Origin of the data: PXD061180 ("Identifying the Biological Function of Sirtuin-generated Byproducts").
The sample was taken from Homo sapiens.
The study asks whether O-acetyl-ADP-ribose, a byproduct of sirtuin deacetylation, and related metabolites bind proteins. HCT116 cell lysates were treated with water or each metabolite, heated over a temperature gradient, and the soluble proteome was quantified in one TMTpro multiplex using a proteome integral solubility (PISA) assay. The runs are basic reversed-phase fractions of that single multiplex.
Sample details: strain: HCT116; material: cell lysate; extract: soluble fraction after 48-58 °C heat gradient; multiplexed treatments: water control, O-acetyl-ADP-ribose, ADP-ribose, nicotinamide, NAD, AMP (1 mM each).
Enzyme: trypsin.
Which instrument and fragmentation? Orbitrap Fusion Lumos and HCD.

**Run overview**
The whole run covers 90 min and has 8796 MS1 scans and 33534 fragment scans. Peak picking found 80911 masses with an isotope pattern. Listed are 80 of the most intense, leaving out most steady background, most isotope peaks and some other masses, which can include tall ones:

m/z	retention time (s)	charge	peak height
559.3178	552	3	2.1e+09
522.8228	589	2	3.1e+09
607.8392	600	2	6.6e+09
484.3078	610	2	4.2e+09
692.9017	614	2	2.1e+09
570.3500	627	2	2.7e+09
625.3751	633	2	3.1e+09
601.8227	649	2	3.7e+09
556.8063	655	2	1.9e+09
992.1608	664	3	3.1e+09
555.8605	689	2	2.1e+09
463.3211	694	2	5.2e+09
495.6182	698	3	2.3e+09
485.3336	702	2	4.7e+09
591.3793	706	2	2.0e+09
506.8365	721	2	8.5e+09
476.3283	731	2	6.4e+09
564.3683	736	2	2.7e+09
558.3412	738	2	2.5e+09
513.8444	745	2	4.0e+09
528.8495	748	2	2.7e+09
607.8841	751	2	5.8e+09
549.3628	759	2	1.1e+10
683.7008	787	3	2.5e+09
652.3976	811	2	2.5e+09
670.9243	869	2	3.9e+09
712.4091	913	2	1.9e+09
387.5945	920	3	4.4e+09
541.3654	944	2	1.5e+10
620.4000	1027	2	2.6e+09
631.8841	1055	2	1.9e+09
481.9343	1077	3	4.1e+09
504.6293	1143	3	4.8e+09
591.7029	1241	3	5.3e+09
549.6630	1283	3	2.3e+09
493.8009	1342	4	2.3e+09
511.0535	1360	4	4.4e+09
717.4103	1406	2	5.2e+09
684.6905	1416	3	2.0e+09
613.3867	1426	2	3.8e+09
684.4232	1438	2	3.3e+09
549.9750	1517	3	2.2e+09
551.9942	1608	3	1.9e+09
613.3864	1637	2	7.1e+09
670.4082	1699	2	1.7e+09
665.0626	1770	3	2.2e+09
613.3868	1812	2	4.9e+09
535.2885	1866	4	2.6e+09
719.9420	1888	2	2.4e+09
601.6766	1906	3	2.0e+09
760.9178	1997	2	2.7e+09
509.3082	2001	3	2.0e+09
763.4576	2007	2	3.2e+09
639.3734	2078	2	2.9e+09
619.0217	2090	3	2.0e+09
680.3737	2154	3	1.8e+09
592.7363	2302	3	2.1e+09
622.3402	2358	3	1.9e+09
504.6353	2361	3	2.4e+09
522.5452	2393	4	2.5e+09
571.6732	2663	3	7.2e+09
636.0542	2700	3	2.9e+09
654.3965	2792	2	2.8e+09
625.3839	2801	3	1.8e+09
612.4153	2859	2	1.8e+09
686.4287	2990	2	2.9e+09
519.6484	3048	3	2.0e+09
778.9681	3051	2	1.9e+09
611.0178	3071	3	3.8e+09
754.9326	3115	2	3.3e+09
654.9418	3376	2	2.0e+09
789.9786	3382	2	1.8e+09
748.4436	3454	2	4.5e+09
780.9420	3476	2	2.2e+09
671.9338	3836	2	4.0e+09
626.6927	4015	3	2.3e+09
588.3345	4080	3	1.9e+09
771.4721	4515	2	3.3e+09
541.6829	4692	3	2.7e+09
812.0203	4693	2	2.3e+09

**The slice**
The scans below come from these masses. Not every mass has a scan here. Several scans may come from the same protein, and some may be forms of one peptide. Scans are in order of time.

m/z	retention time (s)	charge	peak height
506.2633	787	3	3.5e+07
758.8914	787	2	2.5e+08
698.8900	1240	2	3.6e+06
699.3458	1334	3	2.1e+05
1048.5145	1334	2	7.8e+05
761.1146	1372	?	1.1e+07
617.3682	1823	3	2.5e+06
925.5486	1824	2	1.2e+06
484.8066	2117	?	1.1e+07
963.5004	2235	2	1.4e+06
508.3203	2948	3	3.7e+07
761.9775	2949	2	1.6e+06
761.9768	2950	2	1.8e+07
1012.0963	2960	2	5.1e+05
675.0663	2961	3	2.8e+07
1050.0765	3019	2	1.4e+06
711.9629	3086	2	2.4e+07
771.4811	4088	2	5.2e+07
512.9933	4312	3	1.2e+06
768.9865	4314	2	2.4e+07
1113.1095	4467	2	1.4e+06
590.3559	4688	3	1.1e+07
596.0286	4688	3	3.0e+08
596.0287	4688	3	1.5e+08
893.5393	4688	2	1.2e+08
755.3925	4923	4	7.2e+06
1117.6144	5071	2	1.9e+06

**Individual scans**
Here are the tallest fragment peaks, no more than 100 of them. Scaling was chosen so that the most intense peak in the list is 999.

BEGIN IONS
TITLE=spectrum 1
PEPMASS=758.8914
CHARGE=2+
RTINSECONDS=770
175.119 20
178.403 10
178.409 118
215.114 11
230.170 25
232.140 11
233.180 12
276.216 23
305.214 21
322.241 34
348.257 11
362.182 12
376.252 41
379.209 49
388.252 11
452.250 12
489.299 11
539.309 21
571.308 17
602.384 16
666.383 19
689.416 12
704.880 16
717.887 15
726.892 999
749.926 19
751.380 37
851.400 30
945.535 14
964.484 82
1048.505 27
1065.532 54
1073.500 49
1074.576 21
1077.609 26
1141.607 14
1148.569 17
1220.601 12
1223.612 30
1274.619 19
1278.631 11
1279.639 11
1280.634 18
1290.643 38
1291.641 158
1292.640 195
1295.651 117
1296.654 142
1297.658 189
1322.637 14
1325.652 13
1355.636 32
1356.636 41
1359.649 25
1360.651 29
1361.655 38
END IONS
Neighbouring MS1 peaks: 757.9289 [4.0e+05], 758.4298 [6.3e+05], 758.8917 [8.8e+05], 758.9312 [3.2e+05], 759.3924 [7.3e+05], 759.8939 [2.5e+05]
First choice: (tmtpro)-M(ox)TISQQEFGR (confidence 90%)
Source protein: 26S proteasome non-ATPase regulatory subunit 4 (PSMD4, P55036)
Peak identities: y1 at 175.119; y2 at 232.140; y3 at 379.209; y7 at 851.400; y8 at 964.484; y9 at 1065.532; b1 at 452.250; b3 at 666.383; y2-NH3 at 215.114; y3-NH3 at 362.182; y9-NH3 at 1048.505; b2-CH4SO at 489.299; b3-CH4SO at 602.384; b4-CH4SO at 689.416; b6-CH4SO at 945.535; b7-CH4SO at 1074.576; precursor-CH4SO++ at 726.892; tag ion at 305.214

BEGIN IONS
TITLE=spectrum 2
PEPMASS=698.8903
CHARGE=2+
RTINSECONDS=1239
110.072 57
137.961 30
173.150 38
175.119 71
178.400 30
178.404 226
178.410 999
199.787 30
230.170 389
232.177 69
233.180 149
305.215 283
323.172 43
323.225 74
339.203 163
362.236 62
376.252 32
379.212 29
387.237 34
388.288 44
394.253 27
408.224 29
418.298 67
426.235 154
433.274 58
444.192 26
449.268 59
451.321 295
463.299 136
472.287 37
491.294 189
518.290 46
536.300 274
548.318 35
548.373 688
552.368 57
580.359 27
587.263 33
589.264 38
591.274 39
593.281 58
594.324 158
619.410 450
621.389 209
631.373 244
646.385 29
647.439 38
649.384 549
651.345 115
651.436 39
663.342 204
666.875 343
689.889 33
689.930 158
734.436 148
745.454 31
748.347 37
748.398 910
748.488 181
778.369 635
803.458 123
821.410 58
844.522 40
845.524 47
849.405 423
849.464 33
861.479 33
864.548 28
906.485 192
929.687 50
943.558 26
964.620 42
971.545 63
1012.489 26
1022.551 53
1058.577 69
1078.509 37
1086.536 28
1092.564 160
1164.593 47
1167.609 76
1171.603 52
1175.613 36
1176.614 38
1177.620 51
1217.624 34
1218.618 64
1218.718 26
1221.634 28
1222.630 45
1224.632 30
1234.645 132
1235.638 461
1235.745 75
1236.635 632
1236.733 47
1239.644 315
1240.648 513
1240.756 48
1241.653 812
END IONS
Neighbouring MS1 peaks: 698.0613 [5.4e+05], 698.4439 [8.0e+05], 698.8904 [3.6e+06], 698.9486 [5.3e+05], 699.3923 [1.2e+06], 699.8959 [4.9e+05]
First choice: (tmtpro)-WGDDAPK(tmtpro) (confidence 99%)
Source protein: Integrator complex subunit 4 (INTS4, Q96HW7)
Peak identities: y1 at 451.321; y2 at 548.373; y3 at 619.410; y4 at 734.436; y5 at 849.464; y6 at 906.485; b1 at 491.294; b2 at 548.318; b3 at 663.342; b4 at 778.369; b5 at 849.405; a1 at 463.299; a5 at 821.410; precursor-H2O++ at 689.889; tag ion at 305.215

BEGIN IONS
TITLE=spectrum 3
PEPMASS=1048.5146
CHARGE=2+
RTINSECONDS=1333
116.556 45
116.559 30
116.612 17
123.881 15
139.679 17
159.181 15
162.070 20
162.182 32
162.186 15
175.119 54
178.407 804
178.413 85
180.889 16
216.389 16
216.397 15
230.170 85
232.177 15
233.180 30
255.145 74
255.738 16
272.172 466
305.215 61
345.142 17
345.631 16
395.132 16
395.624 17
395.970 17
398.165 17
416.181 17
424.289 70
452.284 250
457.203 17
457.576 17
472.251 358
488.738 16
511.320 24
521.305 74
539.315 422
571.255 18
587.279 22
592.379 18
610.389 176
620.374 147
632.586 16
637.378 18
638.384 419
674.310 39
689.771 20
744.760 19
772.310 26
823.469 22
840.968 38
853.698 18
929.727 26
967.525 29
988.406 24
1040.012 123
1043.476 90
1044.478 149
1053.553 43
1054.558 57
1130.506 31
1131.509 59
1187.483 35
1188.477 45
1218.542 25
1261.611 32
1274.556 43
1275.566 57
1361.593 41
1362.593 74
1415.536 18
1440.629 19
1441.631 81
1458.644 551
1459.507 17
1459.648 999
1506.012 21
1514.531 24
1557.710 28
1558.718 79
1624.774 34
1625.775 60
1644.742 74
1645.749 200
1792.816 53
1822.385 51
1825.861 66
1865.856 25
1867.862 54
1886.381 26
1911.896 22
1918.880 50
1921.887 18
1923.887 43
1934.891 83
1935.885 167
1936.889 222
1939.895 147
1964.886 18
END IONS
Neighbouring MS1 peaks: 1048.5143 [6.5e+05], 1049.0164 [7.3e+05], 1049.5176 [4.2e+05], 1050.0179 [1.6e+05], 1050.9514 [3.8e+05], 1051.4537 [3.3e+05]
First choice: (tmtpro)-FSVPSGSSPGSQSDAEPR (confidence 99%)
Source protein: Centrosomal protein of 192 kDa (CEP192, Q8TEP8)
Peak identities: y1 at 175.119; y2 at 272.172; y4 at 472.251; y5 at 587.279; y6 at 674.310; y10 at 1043.476; y11 at 1130.506; y13 at 1274.556; y14 at 1361.593; y15 at 1458.644; y16 at 1557.710; y17 at 1644.742; b1 at 452.284; b2 at 539.315; b3 at 638.384; b8 at 1053.553; b14 at 1624.774; y2-NH3 at 255.145; y15-H2O at 1440.629; y15-NH3 at 1441.631; b2-H2O at 521.305; b3-H2O at 620.374; a1 at 424.289; a2 at 511.320; a3 at 610.389; internal PGSQS at 457.203; tag ion at 305.215; y13 13C at 1275.566; b14 13C at 1625.775

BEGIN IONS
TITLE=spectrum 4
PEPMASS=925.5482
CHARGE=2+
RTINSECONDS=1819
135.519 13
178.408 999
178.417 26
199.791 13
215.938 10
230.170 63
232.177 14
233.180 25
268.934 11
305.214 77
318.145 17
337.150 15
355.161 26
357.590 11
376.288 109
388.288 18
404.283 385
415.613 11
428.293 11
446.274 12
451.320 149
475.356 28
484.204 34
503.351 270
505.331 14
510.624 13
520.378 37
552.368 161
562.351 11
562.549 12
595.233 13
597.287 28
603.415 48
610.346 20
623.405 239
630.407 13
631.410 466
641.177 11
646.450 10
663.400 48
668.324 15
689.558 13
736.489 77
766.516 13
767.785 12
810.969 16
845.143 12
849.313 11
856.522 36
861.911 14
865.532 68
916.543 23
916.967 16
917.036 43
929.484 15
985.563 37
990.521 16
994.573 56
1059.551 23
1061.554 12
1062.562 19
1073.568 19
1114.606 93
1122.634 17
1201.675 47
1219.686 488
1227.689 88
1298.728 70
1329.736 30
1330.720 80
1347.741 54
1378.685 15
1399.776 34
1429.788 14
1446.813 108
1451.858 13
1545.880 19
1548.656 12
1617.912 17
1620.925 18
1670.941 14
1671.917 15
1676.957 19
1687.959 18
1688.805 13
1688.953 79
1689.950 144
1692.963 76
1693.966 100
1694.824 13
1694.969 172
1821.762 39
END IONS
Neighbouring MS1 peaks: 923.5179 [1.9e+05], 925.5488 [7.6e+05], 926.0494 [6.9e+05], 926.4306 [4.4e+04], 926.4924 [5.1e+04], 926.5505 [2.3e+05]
First choice: (tmtpro)-VVQPQEEIATK(tmtpro) (confidence 99%)
Source protein: Integrator complex subunit 4 (INTS4, Q96HW7)
Peak identities: y1 at 451.320; y2 at 552.368; y3 at 623.405; y4 at 736.489; y5 at 865.532; y6 at 994.573; y7 at 1122.634; y8 at 1219.686; y8++ at 610.346; y9 at 1347.741; y10 at 1446.813; b1 at 404.283; b2 at 503.351; b3 at 631.410; b5 at 856.522; b6 at 985.563; b7 at 1114.606; b8 at 1227.689; b9 at 1298.728; b10 at 1399.776; y8-H2O at 1201.675; y9-H2O at 1329.736; y9-NH3 at 1330.720; y10-NH3 at 1429.788; a1 at 376.288; a2 at 475.356; a3 at 603.415; precursor-H2O++ at 916.543; precursor-NH3++ at 917.036; internal PQE-H2O at 337.150; internal PQE at 355.161; internal PQEE at 484.204; internal PQEEI at 597.287; internal PQEEIA at 668.324; tag ion at 305.214

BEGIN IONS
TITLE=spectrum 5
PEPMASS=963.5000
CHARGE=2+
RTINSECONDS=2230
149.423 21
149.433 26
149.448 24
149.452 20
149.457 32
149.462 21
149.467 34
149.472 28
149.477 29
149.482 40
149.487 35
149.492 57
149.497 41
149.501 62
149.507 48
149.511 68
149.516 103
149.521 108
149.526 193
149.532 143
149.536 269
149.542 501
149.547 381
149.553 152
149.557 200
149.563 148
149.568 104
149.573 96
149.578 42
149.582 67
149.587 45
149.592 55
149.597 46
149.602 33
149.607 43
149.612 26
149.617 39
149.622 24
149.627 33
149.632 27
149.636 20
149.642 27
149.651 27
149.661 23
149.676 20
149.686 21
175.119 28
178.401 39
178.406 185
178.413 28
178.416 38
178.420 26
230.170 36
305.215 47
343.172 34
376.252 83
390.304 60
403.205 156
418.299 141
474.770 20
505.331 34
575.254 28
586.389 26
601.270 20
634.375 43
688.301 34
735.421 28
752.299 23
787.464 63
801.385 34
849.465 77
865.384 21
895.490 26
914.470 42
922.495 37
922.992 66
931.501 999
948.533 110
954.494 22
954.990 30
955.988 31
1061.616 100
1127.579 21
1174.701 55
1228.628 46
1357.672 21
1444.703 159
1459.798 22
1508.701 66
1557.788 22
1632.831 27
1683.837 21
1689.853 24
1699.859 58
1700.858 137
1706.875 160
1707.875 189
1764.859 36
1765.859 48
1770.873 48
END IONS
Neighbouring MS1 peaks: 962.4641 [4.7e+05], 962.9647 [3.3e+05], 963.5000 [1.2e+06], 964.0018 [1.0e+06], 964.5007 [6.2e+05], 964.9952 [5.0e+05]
First choice: (tmtpro)-ISETNVILSM(ox)DNNR (confidence 99%)
Source protein: Keratin, type II cytoskeletal 1 (KRT1, P04264) (or a close relative), a common contaminant
Peak identities: y1 at 175.119; y3 at 403.205; y6 at 752.299; y7 at 865.384; y13 at 1508.701; b1 at 418.299; b2 at 505.331; b3 at 634.375; b4 at 735.421; b5 at 849.465; b6 at 948.533; b7 at 1061.616; b8 at 1174.701; y5-CH4SO at 601.270; y6-CH4SO at 688.301; y7-CH4SO at 801.385; y8-CH4SO at 914.470; y10-CH4SO at 1127.579; y11-CH4SO at 1228.628; y12-CH4SO at 1357.672; y13-CH4SO at 1444.703; b6-NH3 at 931.501; b11-CH4SO at 1459.798; a1 at 390.304; precursor-H2O++ at 954.494; precursor-NH3++ at 954.990; tag ion at 305.215

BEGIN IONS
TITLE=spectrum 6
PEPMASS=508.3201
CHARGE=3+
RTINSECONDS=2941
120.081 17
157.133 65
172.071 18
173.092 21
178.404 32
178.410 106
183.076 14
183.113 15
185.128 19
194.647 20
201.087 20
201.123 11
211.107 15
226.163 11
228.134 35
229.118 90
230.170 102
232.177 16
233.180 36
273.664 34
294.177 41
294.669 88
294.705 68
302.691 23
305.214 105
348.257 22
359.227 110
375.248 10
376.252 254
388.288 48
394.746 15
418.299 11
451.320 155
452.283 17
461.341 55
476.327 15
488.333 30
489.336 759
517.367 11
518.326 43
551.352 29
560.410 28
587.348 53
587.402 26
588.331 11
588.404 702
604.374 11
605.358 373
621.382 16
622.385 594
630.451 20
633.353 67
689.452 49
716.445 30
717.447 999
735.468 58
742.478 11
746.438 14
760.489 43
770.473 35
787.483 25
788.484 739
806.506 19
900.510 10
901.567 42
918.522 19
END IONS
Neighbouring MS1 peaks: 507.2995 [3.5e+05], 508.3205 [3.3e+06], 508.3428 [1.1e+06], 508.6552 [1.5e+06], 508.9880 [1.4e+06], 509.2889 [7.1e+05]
First choice: (tmtpro)-LIGEALGK(tmtpro)N (confidence 99%)
Source protein: Centrosomal protein of 192 kDa (CEP192, Q8TEP8)
Peak identities: y3 at 622.385; y4 at 735.468; y5 at 806.506; b1 at 418.299; b3 at 588.404; b4 at 717.447; b5 at 788.484; b6 at 901.567; y3-H2O at 604.374; y3-NH3 at 605.358; y6-NH3 at 918.522; b5-H2O at 770.473; a3 at 560.410; a4 at 689.452; a5 at 760.489; internal AL-CO at 157.133; internal EA-CO at 173.092; internal EA-H2O at 183.076; internal AL at 185.128; internal EA at 201.087; tag ion at 305.214

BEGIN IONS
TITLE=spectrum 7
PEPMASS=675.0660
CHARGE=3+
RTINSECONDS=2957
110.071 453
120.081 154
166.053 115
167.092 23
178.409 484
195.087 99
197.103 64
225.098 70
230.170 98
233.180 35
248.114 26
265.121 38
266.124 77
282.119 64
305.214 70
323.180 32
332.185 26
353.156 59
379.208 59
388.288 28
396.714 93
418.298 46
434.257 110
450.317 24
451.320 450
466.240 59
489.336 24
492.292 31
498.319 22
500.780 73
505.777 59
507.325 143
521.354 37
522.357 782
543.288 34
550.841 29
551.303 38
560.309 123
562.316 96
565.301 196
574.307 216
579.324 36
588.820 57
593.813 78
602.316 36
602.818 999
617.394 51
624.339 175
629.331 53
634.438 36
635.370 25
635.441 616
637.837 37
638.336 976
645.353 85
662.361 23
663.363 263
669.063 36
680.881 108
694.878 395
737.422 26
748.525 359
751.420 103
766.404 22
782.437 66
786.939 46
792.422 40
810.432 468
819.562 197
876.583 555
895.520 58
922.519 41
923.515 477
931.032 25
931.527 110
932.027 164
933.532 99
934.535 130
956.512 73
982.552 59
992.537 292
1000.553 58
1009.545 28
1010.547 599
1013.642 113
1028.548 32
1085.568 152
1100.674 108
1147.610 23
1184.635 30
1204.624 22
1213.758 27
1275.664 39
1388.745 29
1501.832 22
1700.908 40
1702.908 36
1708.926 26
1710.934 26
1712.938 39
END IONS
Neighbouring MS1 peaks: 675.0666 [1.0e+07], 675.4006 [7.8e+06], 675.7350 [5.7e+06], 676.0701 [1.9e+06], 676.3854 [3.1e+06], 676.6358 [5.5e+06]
First choice: (tmtpro)-EQTFLSHGALLAK(tmtpro) (confidence 99%)
Source protein: All trans-polyprenyl-diphosphate synthase PDSS2 (PDSS2, Q86YH6)
Peak identities: y1 at 451.320; y2 at 522.357; y3 at 635.441; y4 at 748.525; y5 at 819.562; y6 at 876.583; y7 at 1013.642; y7++ at 507.325; y8 at 1100.674; y8++ at 550.841; y9 at 1213.758; b1 at 434.257; b2 at 562.316; b3 at 663.363; b4 at 810.432; b5 at 923.515; b6 at 1010.547; b7 at 1147.610; b7++ at 574.307; b8 at 1204.624; b8++ at 602.818; b9 at 1275.664; b9++ at 638.336; b10 at 1388.745; b10++ at 694.878; b11 at 1501.832; b11++ at 751.420; b12++ at 786.939; b3-H2O at 645.353; b4-H2O at 792.422; b6-H2O at 992.537; b7-H2O++ at 565.301; b8-H2O++ at 593.813; b9-H2O++ at 629.331; a3 at 635.370; a4 at 782.437; a5 at 895.520; a6 at 982.552; precursor-H2O+++ at 669.063; internal HG-CO at 167.092; internal HG at 195.087; internal SH-CO at 197.103; internal SH at 225.098; internal HGA at 266.124; internal SHG at 282.119; internal SHGA at 353.156; internal HGAL at 379.208; Imm-H at 110.071; Imm-F at 120.081; tag ion at 305.214

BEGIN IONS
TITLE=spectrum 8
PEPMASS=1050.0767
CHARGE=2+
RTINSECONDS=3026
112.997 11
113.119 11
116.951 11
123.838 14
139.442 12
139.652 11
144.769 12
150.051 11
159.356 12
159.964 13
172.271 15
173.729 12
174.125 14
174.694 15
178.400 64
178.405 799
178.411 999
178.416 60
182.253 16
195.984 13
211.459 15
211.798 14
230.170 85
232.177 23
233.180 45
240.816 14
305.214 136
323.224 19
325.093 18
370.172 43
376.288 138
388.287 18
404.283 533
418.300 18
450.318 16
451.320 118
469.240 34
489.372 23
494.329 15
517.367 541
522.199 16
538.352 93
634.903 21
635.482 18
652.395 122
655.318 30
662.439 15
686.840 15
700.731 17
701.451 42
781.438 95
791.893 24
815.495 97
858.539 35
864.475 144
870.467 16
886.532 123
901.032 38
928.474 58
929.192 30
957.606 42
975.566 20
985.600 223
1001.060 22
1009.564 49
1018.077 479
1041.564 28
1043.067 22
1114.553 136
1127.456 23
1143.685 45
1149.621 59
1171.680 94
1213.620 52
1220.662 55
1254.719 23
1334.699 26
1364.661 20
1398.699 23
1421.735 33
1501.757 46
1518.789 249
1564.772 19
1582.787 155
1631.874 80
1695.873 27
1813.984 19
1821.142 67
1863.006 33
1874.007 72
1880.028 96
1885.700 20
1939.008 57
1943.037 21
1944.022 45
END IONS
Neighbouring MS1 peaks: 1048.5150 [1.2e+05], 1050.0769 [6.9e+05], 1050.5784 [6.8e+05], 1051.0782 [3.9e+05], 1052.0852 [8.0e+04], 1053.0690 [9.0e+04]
First choice: (tmtpro)-VLPSNAVWM(ox)ENSK(tmtpro) (confidence 99%)
Source protein: Acyl-coenzyme A thioesterase 9, mitochondrial (ACOT9, Q9Y305)
Peak identities: y1 at 451.320; y2 at 538.352; y3 at 652.395; y4 at 781.438; y5 at 928.474; y6 at 1114.553; y7 at 1213.620; y9 at 1398.699; y11 at 1582.787; y11++ at 791.893; y12 at 1695.873; b1 at 404.283; b2 at 517.367; b4 at 701.451; b5 at 815.495; b6 at 886.532; b7 at 985.600; b8 at 1171.680; y5-CH4SO at 864.475; y7-CH4SO at 1149.621; y8-CH4SO at 1220.662; y9-CH4SO at 1334.699; y10-CH4SO at 1421.735; y11-CH4SO at 1518.789; y11-H2O at 1564.772; y12-CH4SO at 1631.874; b9-CH4SO at 1254.719; a1 at 376.288; a2 at 489.372; a6 at 858.539; a7 at 957.606; a8 at 1143.685; precursor-CH4SO++ at 1018.077; precursor-NH3++ at 1041.564; internal PSNA at 370.172; internal PSNAV at 469.240; internal PSNAVW at 655.318; tag ion at 305.214

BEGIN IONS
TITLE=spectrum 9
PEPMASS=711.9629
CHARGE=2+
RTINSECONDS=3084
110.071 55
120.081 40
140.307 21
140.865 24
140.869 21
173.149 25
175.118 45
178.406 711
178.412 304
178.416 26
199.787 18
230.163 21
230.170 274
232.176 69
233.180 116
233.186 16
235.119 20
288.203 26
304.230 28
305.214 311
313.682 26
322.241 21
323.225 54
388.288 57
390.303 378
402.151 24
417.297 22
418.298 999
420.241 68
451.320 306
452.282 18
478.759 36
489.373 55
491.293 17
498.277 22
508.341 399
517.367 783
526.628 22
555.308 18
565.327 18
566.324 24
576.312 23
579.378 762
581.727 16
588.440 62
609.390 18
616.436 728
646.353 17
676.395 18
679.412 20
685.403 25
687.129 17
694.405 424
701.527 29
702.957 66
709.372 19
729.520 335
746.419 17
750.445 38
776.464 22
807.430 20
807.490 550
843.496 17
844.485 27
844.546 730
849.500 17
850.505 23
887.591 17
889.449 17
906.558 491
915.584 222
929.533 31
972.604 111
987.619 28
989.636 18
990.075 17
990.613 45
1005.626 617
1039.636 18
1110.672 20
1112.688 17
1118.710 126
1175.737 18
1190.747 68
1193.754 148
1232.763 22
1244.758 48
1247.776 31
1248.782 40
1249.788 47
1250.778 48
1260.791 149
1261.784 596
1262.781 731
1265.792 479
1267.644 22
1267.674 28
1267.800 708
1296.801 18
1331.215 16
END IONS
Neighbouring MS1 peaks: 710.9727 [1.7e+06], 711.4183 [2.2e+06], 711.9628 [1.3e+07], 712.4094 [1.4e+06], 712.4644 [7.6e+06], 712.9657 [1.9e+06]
First choice: (tmtpro)-IVVLDAGK(tmtpro) (confidence 99%)
Source protein: Centrosomal protein of 192 kDa (CEP192, Q8TEP8)
Peak identities: y1 at 451.320; y2 at 508.341; y3 at 579.378; y4 at 694.405; y5 at 807.490; y6 at 906.558; y7 at 1005.626; b1 at 418.298; b2 at 517.367; b3 at 616.436; b4 at 729.520; b5 at 844.546; b6 at 915.584; b7 at 972.604; y4-H2O at 676.395; y7-H2O at 987.619; a1 at 390.303; a2 at 489.373; a3 at 588.440; a4 at 701.527; a6 at 887.591; precursor-H2O++ at 702.957; tag ion at 305.214

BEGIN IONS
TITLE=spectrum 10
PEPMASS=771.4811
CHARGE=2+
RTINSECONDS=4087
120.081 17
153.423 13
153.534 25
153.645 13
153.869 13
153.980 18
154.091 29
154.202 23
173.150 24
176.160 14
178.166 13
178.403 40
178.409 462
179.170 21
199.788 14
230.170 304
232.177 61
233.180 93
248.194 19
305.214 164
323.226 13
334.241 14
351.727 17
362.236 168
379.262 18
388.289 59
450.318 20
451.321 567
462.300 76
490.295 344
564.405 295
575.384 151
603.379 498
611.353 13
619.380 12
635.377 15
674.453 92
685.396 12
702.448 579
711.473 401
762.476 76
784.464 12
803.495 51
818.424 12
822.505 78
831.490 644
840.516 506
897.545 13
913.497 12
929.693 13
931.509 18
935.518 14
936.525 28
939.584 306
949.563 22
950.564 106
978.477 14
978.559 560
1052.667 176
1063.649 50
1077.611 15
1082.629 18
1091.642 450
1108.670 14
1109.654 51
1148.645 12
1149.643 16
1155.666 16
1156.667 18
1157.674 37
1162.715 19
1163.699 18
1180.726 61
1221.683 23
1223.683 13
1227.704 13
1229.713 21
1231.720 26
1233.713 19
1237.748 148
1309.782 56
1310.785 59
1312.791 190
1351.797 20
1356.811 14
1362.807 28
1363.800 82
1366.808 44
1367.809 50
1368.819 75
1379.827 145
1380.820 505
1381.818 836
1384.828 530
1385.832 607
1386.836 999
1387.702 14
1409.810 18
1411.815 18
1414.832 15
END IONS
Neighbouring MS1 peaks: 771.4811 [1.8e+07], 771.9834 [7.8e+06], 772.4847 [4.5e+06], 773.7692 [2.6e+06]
First choice: (tmtpro)-GQLVEFLK(tmtpro) (confidence 99%)
Source protein: Cyclin-G-associated kinase (GAK, O14976)
Peak identities: y1 at 451.321; y2 at 564.405; y3 at 711.473; y4 at 840.516; y5 at 939.584; y6 at 1052.667; y7 at 1180.726; b1 at 362.236; b2 at 490.295; b3 at 603.379; b4 at 702.448; b5 at 831.490; b6 at 978.559; b7 at 1091.642; y4-H2O at 822.505; y7-H2O at 1162.715; y7-NH3 at 1163.699; a1 at 334.241; a2 at 462.300; a3 at 575.384; a4 at 674.453; a5 at 803.495; a6 at 950.564; a7 at 1063.649; precursor-H2O++ at 762.476; Imm-F at 120.081; tag ion at 305.214

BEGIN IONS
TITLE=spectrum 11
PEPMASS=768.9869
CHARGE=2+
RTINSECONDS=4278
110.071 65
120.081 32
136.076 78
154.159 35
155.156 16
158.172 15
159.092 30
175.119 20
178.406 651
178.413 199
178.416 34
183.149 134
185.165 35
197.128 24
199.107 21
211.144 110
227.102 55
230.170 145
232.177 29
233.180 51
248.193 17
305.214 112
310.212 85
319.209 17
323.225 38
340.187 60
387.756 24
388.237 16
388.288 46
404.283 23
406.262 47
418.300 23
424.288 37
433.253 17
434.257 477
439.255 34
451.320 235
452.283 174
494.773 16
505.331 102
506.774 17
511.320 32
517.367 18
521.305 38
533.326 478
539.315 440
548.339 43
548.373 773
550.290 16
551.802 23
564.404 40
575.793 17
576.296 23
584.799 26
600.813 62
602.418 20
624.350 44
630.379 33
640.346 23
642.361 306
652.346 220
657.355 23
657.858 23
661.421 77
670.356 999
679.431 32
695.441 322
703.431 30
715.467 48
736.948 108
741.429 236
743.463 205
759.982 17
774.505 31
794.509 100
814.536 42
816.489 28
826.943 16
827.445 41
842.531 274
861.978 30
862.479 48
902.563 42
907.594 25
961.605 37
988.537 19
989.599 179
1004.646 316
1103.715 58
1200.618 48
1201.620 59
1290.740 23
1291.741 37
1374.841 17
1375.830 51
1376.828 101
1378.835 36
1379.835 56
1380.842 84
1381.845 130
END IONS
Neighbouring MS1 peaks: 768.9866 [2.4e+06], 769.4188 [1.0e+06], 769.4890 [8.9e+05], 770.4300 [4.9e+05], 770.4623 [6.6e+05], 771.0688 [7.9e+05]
First choice: (tmtpro)-EVPLVFPK(tmtpro) (confidence 99%)
Source protein: Acyl-coenzyme A thioesterase 9, mitochondrial (ACOT9, Q9Y305)
Peak identities: y1 at 451.320; y2 at 548.373; y3 at 695.441; y4 at 794.509; y5 at 907.594; y6 at 1004.646; y7 at 1103.715; b1 at 434.257; b2 at 533.326; b3 at 630.379; b4 at 743.463; b5 at 842.531; b6 at 989.599; a1 at 406.262; a2 at 505.331; a4 at 715.467; a5 at 814.536; a6 at 961.605; precursor-H2O++ at 759.982; internal VPL at 310.212; Imm-F at 120.081; tag ion at 305.214

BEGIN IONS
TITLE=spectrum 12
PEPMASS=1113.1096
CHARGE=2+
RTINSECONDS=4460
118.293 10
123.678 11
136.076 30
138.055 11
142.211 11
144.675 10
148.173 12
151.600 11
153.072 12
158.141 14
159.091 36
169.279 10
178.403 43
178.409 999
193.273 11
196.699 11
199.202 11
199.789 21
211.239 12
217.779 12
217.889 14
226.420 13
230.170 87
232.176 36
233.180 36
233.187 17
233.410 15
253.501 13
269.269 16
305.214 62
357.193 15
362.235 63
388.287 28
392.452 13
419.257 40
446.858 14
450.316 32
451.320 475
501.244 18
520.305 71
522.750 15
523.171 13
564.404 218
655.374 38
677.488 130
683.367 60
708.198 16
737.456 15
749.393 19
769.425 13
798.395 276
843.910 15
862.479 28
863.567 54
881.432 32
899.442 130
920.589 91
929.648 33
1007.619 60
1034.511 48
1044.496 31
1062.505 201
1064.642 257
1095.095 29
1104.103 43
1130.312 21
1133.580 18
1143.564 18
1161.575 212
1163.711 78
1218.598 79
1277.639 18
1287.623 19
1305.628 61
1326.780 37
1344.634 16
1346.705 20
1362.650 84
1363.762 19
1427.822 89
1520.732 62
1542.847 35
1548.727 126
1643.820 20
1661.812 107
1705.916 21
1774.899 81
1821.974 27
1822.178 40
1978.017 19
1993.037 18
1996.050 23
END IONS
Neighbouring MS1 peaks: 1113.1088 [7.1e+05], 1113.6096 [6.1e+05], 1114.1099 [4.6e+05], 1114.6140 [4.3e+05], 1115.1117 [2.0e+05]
First choice: (tmtpro)-GGTYDTYVGSGWLIK(tmtpro) (confidence 99%)
Source protein: Peptidyl-prolyl cis-trans isomerase FKBP10 (FKBP10, Q96AY3)
Peak identities: y1 at 451.320; y2 at 564.404; y3 at 677.488; y4 at 863.567; y5 at 920.589; y6 at 1007.619; y7 at 1064.642; y8 at 1163.711; y9 at 1326.780; y10 at 1427.822; y11 at 1542.847; y12 at 1705.916; b1 at 362.235; b2 at 419.257; b3 at 520.305; b4 at 683.367; b5 at 798.395; b6 at 899.442; b7 at 1062.505; b8 at 1161.575; b9 at 1218.598; b10 at 1305.628; b11 at 1362.650; b12 at 1548.727; b13 at 1661.812; b14 at 1774.899; y9-NH3++ at 655.374; b6-H2O at 881.432; b7-H2O at 1044.496; b8-H2O at 1143.564; b10-H2O at 1287.623; b11-H2O at 1344.634; a7 at 1034.511; a8 at 1133.580; a10 at 1277.639; a12 at 1520.732; precursor-H2O++ at 1104.103; internal GWL at 357.193; Imm-Y at 136.076; Imm-W at 159.091; tag ion at 305.214

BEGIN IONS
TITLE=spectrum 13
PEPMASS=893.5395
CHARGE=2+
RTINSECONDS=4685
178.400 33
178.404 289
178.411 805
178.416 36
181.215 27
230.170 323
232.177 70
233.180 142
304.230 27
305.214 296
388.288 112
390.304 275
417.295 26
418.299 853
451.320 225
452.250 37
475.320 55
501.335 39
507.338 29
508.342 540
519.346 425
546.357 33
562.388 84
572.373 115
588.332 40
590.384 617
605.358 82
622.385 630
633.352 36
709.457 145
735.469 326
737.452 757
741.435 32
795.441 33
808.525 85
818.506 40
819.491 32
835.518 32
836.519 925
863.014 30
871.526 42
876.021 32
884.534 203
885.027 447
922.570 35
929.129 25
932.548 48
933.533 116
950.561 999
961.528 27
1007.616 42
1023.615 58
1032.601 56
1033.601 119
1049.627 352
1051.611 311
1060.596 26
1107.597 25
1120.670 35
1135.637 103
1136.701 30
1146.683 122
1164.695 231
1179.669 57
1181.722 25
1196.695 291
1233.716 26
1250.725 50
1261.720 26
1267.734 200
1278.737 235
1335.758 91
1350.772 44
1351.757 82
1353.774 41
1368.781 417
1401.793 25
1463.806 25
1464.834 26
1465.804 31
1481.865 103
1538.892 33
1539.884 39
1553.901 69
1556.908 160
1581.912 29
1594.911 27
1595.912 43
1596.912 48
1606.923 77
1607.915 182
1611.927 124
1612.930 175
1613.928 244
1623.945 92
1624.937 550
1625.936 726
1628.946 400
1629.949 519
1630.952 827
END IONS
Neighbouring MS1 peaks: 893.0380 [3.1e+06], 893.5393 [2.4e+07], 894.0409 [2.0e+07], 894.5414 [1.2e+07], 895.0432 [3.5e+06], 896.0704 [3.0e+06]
First choice: (tmtpro)-LTAFVNTLNGK(tmtpro) (confidence 99%)
Source protein: 26S proteasome non-ATPase regulatory subunit 4 (PSMD4, P55036) (or a close relative)
Peak identities: y1 at 451.320; y2 at 508.342; y3 at 622.385; y4 at 735.469; y7 at 1049.627; y8 at 1196.695; y9 at 1267.734; y10 at 1368.781; b1 at 418.299; b2 at 519.346; b3 at 590.384; b4 at 737.452; b5 at 836.519; b6 at 950.561; b7 at 1051.611; b8 at 1164.695; b9 at 1278.737; b10 at 1335.758; y3-NH3 at 605.358; y5-NH3 at 819.491; y7-NH3 at 1032.601; y8-NH3 at 1179.669; y10-H2O at 1350.772; y10-NH3 at 1351.757; b2-H2O at 501.335; b3-H2O at 572.373; b5-H2O at 818.506; b6-H2O at 932.548; b6-NH3 at 933.533; b7-H2O at 1033.601; b8-H2O at 1146.683; b9-NH3 at 1261.720; a1 at 390.304; a3 at 562.388; a4 at 709.457; a5 at 808.525; a6 at 922.570; a7 at 1023.615; a8 at 1136.701; precursor-H2O++ at 884.534; precursor-NH3++ at 885.027; tag ion at 305.214

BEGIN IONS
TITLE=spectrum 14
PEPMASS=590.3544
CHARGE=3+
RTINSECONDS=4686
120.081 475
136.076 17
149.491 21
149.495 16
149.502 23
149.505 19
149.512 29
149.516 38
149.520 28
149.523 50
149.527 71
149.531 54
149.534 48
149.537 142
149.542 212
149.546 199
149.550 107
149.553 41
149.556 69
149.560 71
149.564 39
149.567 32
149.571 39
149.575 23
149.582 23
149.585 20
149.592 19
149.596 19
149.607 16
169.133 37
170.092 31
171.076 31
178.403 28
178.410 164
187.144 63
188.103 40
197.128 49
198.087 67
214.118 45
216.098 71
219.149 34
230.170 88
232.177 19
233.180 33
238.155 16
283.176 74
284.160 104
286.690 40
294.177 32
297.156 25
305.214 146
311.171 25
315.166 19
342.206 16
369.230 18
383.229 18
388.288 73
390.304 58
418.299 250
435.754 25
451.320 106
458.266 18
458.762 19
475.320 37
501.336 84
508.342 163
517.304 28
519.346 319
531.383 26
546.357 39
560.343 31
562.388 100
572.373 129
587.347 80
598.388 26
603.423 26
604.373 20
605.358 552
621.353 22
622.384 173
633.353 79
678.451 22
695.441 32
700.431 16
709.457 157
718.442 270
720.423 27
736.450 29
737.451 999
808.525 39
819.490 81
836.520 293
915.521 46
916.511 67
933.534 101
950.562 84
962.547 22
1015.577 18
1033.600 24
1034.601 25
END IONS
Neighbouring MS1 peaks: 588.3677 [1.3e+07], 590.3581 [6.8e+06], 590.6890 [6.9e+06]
First choice: unassigned

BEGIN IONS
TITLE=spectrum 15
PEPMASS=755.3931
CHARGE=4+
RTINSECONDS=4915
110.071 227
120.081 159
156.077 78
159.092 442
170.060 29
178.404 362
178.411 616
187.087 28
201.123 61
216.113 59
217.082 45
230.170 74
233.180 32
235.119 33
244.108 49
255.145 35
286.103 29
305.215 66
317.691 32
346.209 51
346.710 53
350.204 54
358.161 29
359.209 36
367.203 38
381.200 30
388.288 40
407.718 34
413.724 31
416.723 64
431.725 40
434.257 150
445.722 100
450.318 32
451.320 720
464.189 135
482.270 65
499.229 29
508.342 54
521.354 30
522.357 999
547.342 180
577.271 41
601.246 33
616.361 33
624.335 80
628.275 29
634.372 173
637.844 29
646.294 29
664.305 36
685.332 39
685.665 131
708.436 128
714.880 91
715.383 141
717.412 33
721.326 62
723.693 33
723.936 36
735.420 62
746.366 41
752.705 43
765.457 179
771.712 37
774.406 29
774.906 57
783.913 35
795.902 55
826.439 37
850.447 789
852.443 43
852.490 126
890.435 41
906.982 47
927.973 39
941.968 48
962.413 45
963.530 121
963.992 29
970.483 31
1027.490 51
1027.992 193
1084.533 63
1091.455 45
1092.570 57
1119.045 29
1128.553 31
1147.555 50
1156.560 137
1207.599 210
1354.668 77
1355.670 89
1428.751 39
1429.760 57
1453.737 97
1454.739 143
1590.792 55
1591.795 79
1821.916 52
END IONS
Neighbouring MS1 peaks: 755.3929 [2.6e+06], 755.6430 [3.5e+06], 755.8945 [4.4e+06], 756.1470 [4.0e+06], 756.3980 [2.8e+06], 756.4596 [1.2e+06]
First choice: (tmtpro)-ELSTDIEDFVHPGHGDLSGWAK(tmtpro) (confidence 99%)
Source protein: Uracil-DNA glycosylase (UNG, P13051)
Peak identities: y1 at 451.320; y2 at 522.357; y3 at 708.436; y4 at 765.457; y5 at 852.490; y9++ at 637.844; y11 at 1428.751; y11++ at 714.880; y15++ at 963.992; b1 at 434.257; b2 at 547.342; b3 at 634.372; b4 at 735.420; b5 at 850.447; b6 at 963.530; b7 at 1092.570; b8 at 1207.599; b9 at 1354.668; b10 at 1453.737; b11 at 1590.792; b11++ at 795.902; b16++ at 1027.490; b16+++ at 685.332; y3-NH3++ at 346.209; y12-H2O++ at 774.406; b3-H2O at 616.361; b4-H2O at 717.412; internal LS at 201.123; internal GW-CO at 216.113; internal TD at 217.082; internal HP at 235.119; internal GW at 244.108; internal DIE at 358.161; internal PGHGD at 464.189; internal DFVH at 499.229; internal PGHGDL at 577.271; Imm-H at 110.071; Imm-F at 120.081; Imm-W at 159.092; tag ion at 305.215; y11++ 13C at 715.383; b9 13C at 1355.670; y11 13C at 1429.760; b10 13C at 1454.739; b11 13C at 1591.795

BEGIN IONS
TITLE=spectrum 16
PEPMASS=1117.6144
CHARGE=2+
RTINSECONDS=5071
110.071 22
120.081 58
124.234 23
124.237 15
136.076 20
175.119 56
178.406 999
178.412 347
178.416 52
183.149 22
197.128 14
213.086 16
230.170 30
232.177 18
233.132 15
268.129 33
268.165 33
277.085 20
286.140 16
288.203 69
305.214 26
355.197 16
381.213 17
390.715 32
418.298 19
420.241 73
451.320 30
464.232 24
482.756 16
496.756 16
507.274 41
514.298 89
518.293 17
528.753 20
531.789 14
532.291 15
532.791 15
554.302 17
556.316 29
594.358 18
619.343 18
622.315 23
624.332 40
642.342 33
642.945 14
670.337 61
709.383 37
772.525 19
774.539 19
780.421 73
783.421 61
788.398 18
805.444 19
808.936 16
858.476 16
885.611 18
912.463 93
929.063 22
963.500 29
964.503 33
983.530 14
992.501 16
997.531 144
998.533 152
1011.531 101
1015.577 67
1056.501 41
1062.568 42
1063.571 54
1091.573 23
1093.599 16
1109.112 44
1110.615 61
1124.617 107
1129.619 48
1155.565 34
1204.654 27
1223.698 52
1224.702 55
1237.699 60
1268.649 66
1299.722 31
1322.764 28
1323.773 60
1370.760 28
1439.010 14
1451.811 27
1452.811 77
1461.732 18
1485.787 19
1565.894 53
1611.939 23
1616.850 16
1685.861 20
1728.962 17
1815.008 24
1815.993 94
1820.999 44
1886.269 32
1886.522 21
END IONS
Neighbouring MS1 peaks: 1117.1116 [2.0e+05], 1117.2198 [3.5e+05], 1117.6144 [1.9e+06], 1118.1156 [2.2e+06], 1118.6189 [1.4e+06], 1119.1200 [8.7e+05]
First choice: (tmtpro)-DSYIEVLLPLGSEPELR (confidence 99%)
Source protein: Acyl-coenzyme A thioesterase 9, mitochondrial (ACOT9, Q9Y305)
Peak identities: y1 at 175.119; y2 at 288.203; y4 at 514.298; y9 at 997.531; y10 at 1110.615; y11 at 1223.698; y12 at 1322.764; y13 at 1451.811; b1 at 420.241; b2 at 507.274; b3 at 670.337; b4 at 783.421; b5 at 912.463; b6 at 1011.531; b7 at 1124.617; b8 at 1237.699; a3 at 642.342; a6 at 983.530; precursor-NH3++ at 1109.112; internal PLG at 268.165; internal PLGS at 355.197; Imm-Y at 136.076; tag ion at 305.214; y9 13C at 998.533; y11 13C at 1224.702

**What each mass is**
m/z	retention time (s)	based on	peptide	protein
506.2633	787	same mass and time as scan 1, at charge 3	(tmtpro)-M(ox)TISQQEFGR	PSMD4
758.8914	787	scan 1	(tmtpro)-M(ox)TISQQEFGR	PSMD4
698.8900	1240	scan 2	(tmtpro)-WGDDAPK(tmtpro)	INTS4
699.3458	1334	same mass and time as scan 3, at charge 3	(tmtpro)-FSVPSGSSPGSQSDAEPR	CEP192
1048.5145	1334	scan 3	(tmtpro)-FSVPSGSSPGSQSDAEPR	CEP192
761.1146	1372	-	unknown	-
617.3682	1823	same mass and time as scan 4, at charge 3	(tmtpro)-VVQPQEEIATK(tmtpro)	INTS4
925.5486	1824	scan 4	(tmtpro)-VVQPQEEIATK(tmtpro)	INTS4
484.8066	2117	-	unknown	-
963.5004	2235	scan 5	(tmtpro)-ISETNVILSM(ox)DNNR	KRT1 (or a close relative), a contaminant
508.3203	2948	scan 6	(tmtpro)-LIGEALGK(tmtpro)N	CEP192
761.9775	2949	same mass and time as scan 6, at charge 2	(tmtpro)-LIGEALGK(tmtpro)N	CEP192
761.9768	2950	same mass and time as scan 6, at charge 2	(tmtpro)-LIGEALGK(tmtpro)N	CEP192
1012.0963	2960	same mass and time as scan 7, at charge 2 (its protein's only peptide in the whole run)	(tmtpro)-EQTFLSHGALLAK(tmtpro)	PDSS2 (rests on one peptide)
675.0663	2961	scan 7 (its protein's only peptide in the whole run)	(tmtpro)-EQTFLSHGALLAK(tmtpro)	PDSS2 (rests on one peptide)
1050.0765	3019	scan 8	(tmtpro)-VLPSNAVWM(ox)ENSK(tmtpro)	ACOT9
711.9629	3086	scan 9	(tmtpro)-IVVLDAGK(tmtpro)	CEP192
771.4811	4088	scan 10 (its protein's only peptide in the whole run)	(tmtpro)-GQLVEFLK(tmtpro)	GAK (rests on one peptide)
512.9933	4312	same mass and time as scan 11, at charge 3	(tmtpro)-EVPLVFPK(tmtpro)	ACOT9
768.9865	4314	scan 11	(tmtpro)-EVPLVFPK(tmtpro)	ACOT9
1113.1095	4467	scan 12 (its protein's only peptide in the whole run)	(tmtpro)-GGTYDTYVGSGWLIK(tmtpro)	FKBP10 (rests on one peptide)
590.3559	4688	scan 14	unknown	-
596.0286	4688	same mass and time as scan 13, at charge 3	(tmtpro)-LTAFVNTLNGK(tmtpro)	PSMD4 (or a close relative)
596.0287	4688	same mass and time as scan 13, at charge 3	(tmtpro)-LTAFVNTLNGK(tmtpro)	PSMD4 (or a close relative)
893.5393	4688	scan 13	(tmtpro)-LTAFVNTLNGK(tmtpro)	PSMD4 (or a close relative)
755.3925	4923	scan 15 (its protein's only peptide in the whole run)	(tmtpro)-ELSTDIEDFVHPGHGDLSGWAK(tmtpro)	UNG (rests on one peptide)
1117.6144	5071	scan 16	(tmtpro)-DSYIEVLLPLGSEPELR	ACOT9

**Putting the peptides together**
- Scans 1 and 13: 2 peptides of 26S proteasome non-ATPase regulatory subunit 4 (PSMD4, P55036). These scans cover residues 153-163 and 263-272 of its 377 residues. 1 of the peptides could also come from a close relative.
- Scans 2 and 4: 2 peptides of Integrator complex subunit 4 (INTS4, Q96HW7). These scans cover residues 16-26 and 354-360 of its 963 residues.
- Scans 3, 6 and 9: 3 peptides of Centrosomal protein of 192 kDa (CEP192, Q8TEP8). These scans cover residues 69-86, 174-181 and 2529-2537 of its 2537 residues.
- Scans 8, 11 and 16: 3 peptides of Acyl-coenzyme A thioesterase 9, mitochondrial (ACOT9, Q9Y305). These scans cover residues 85-101, 280-292 and 400-407 of its 439 residues.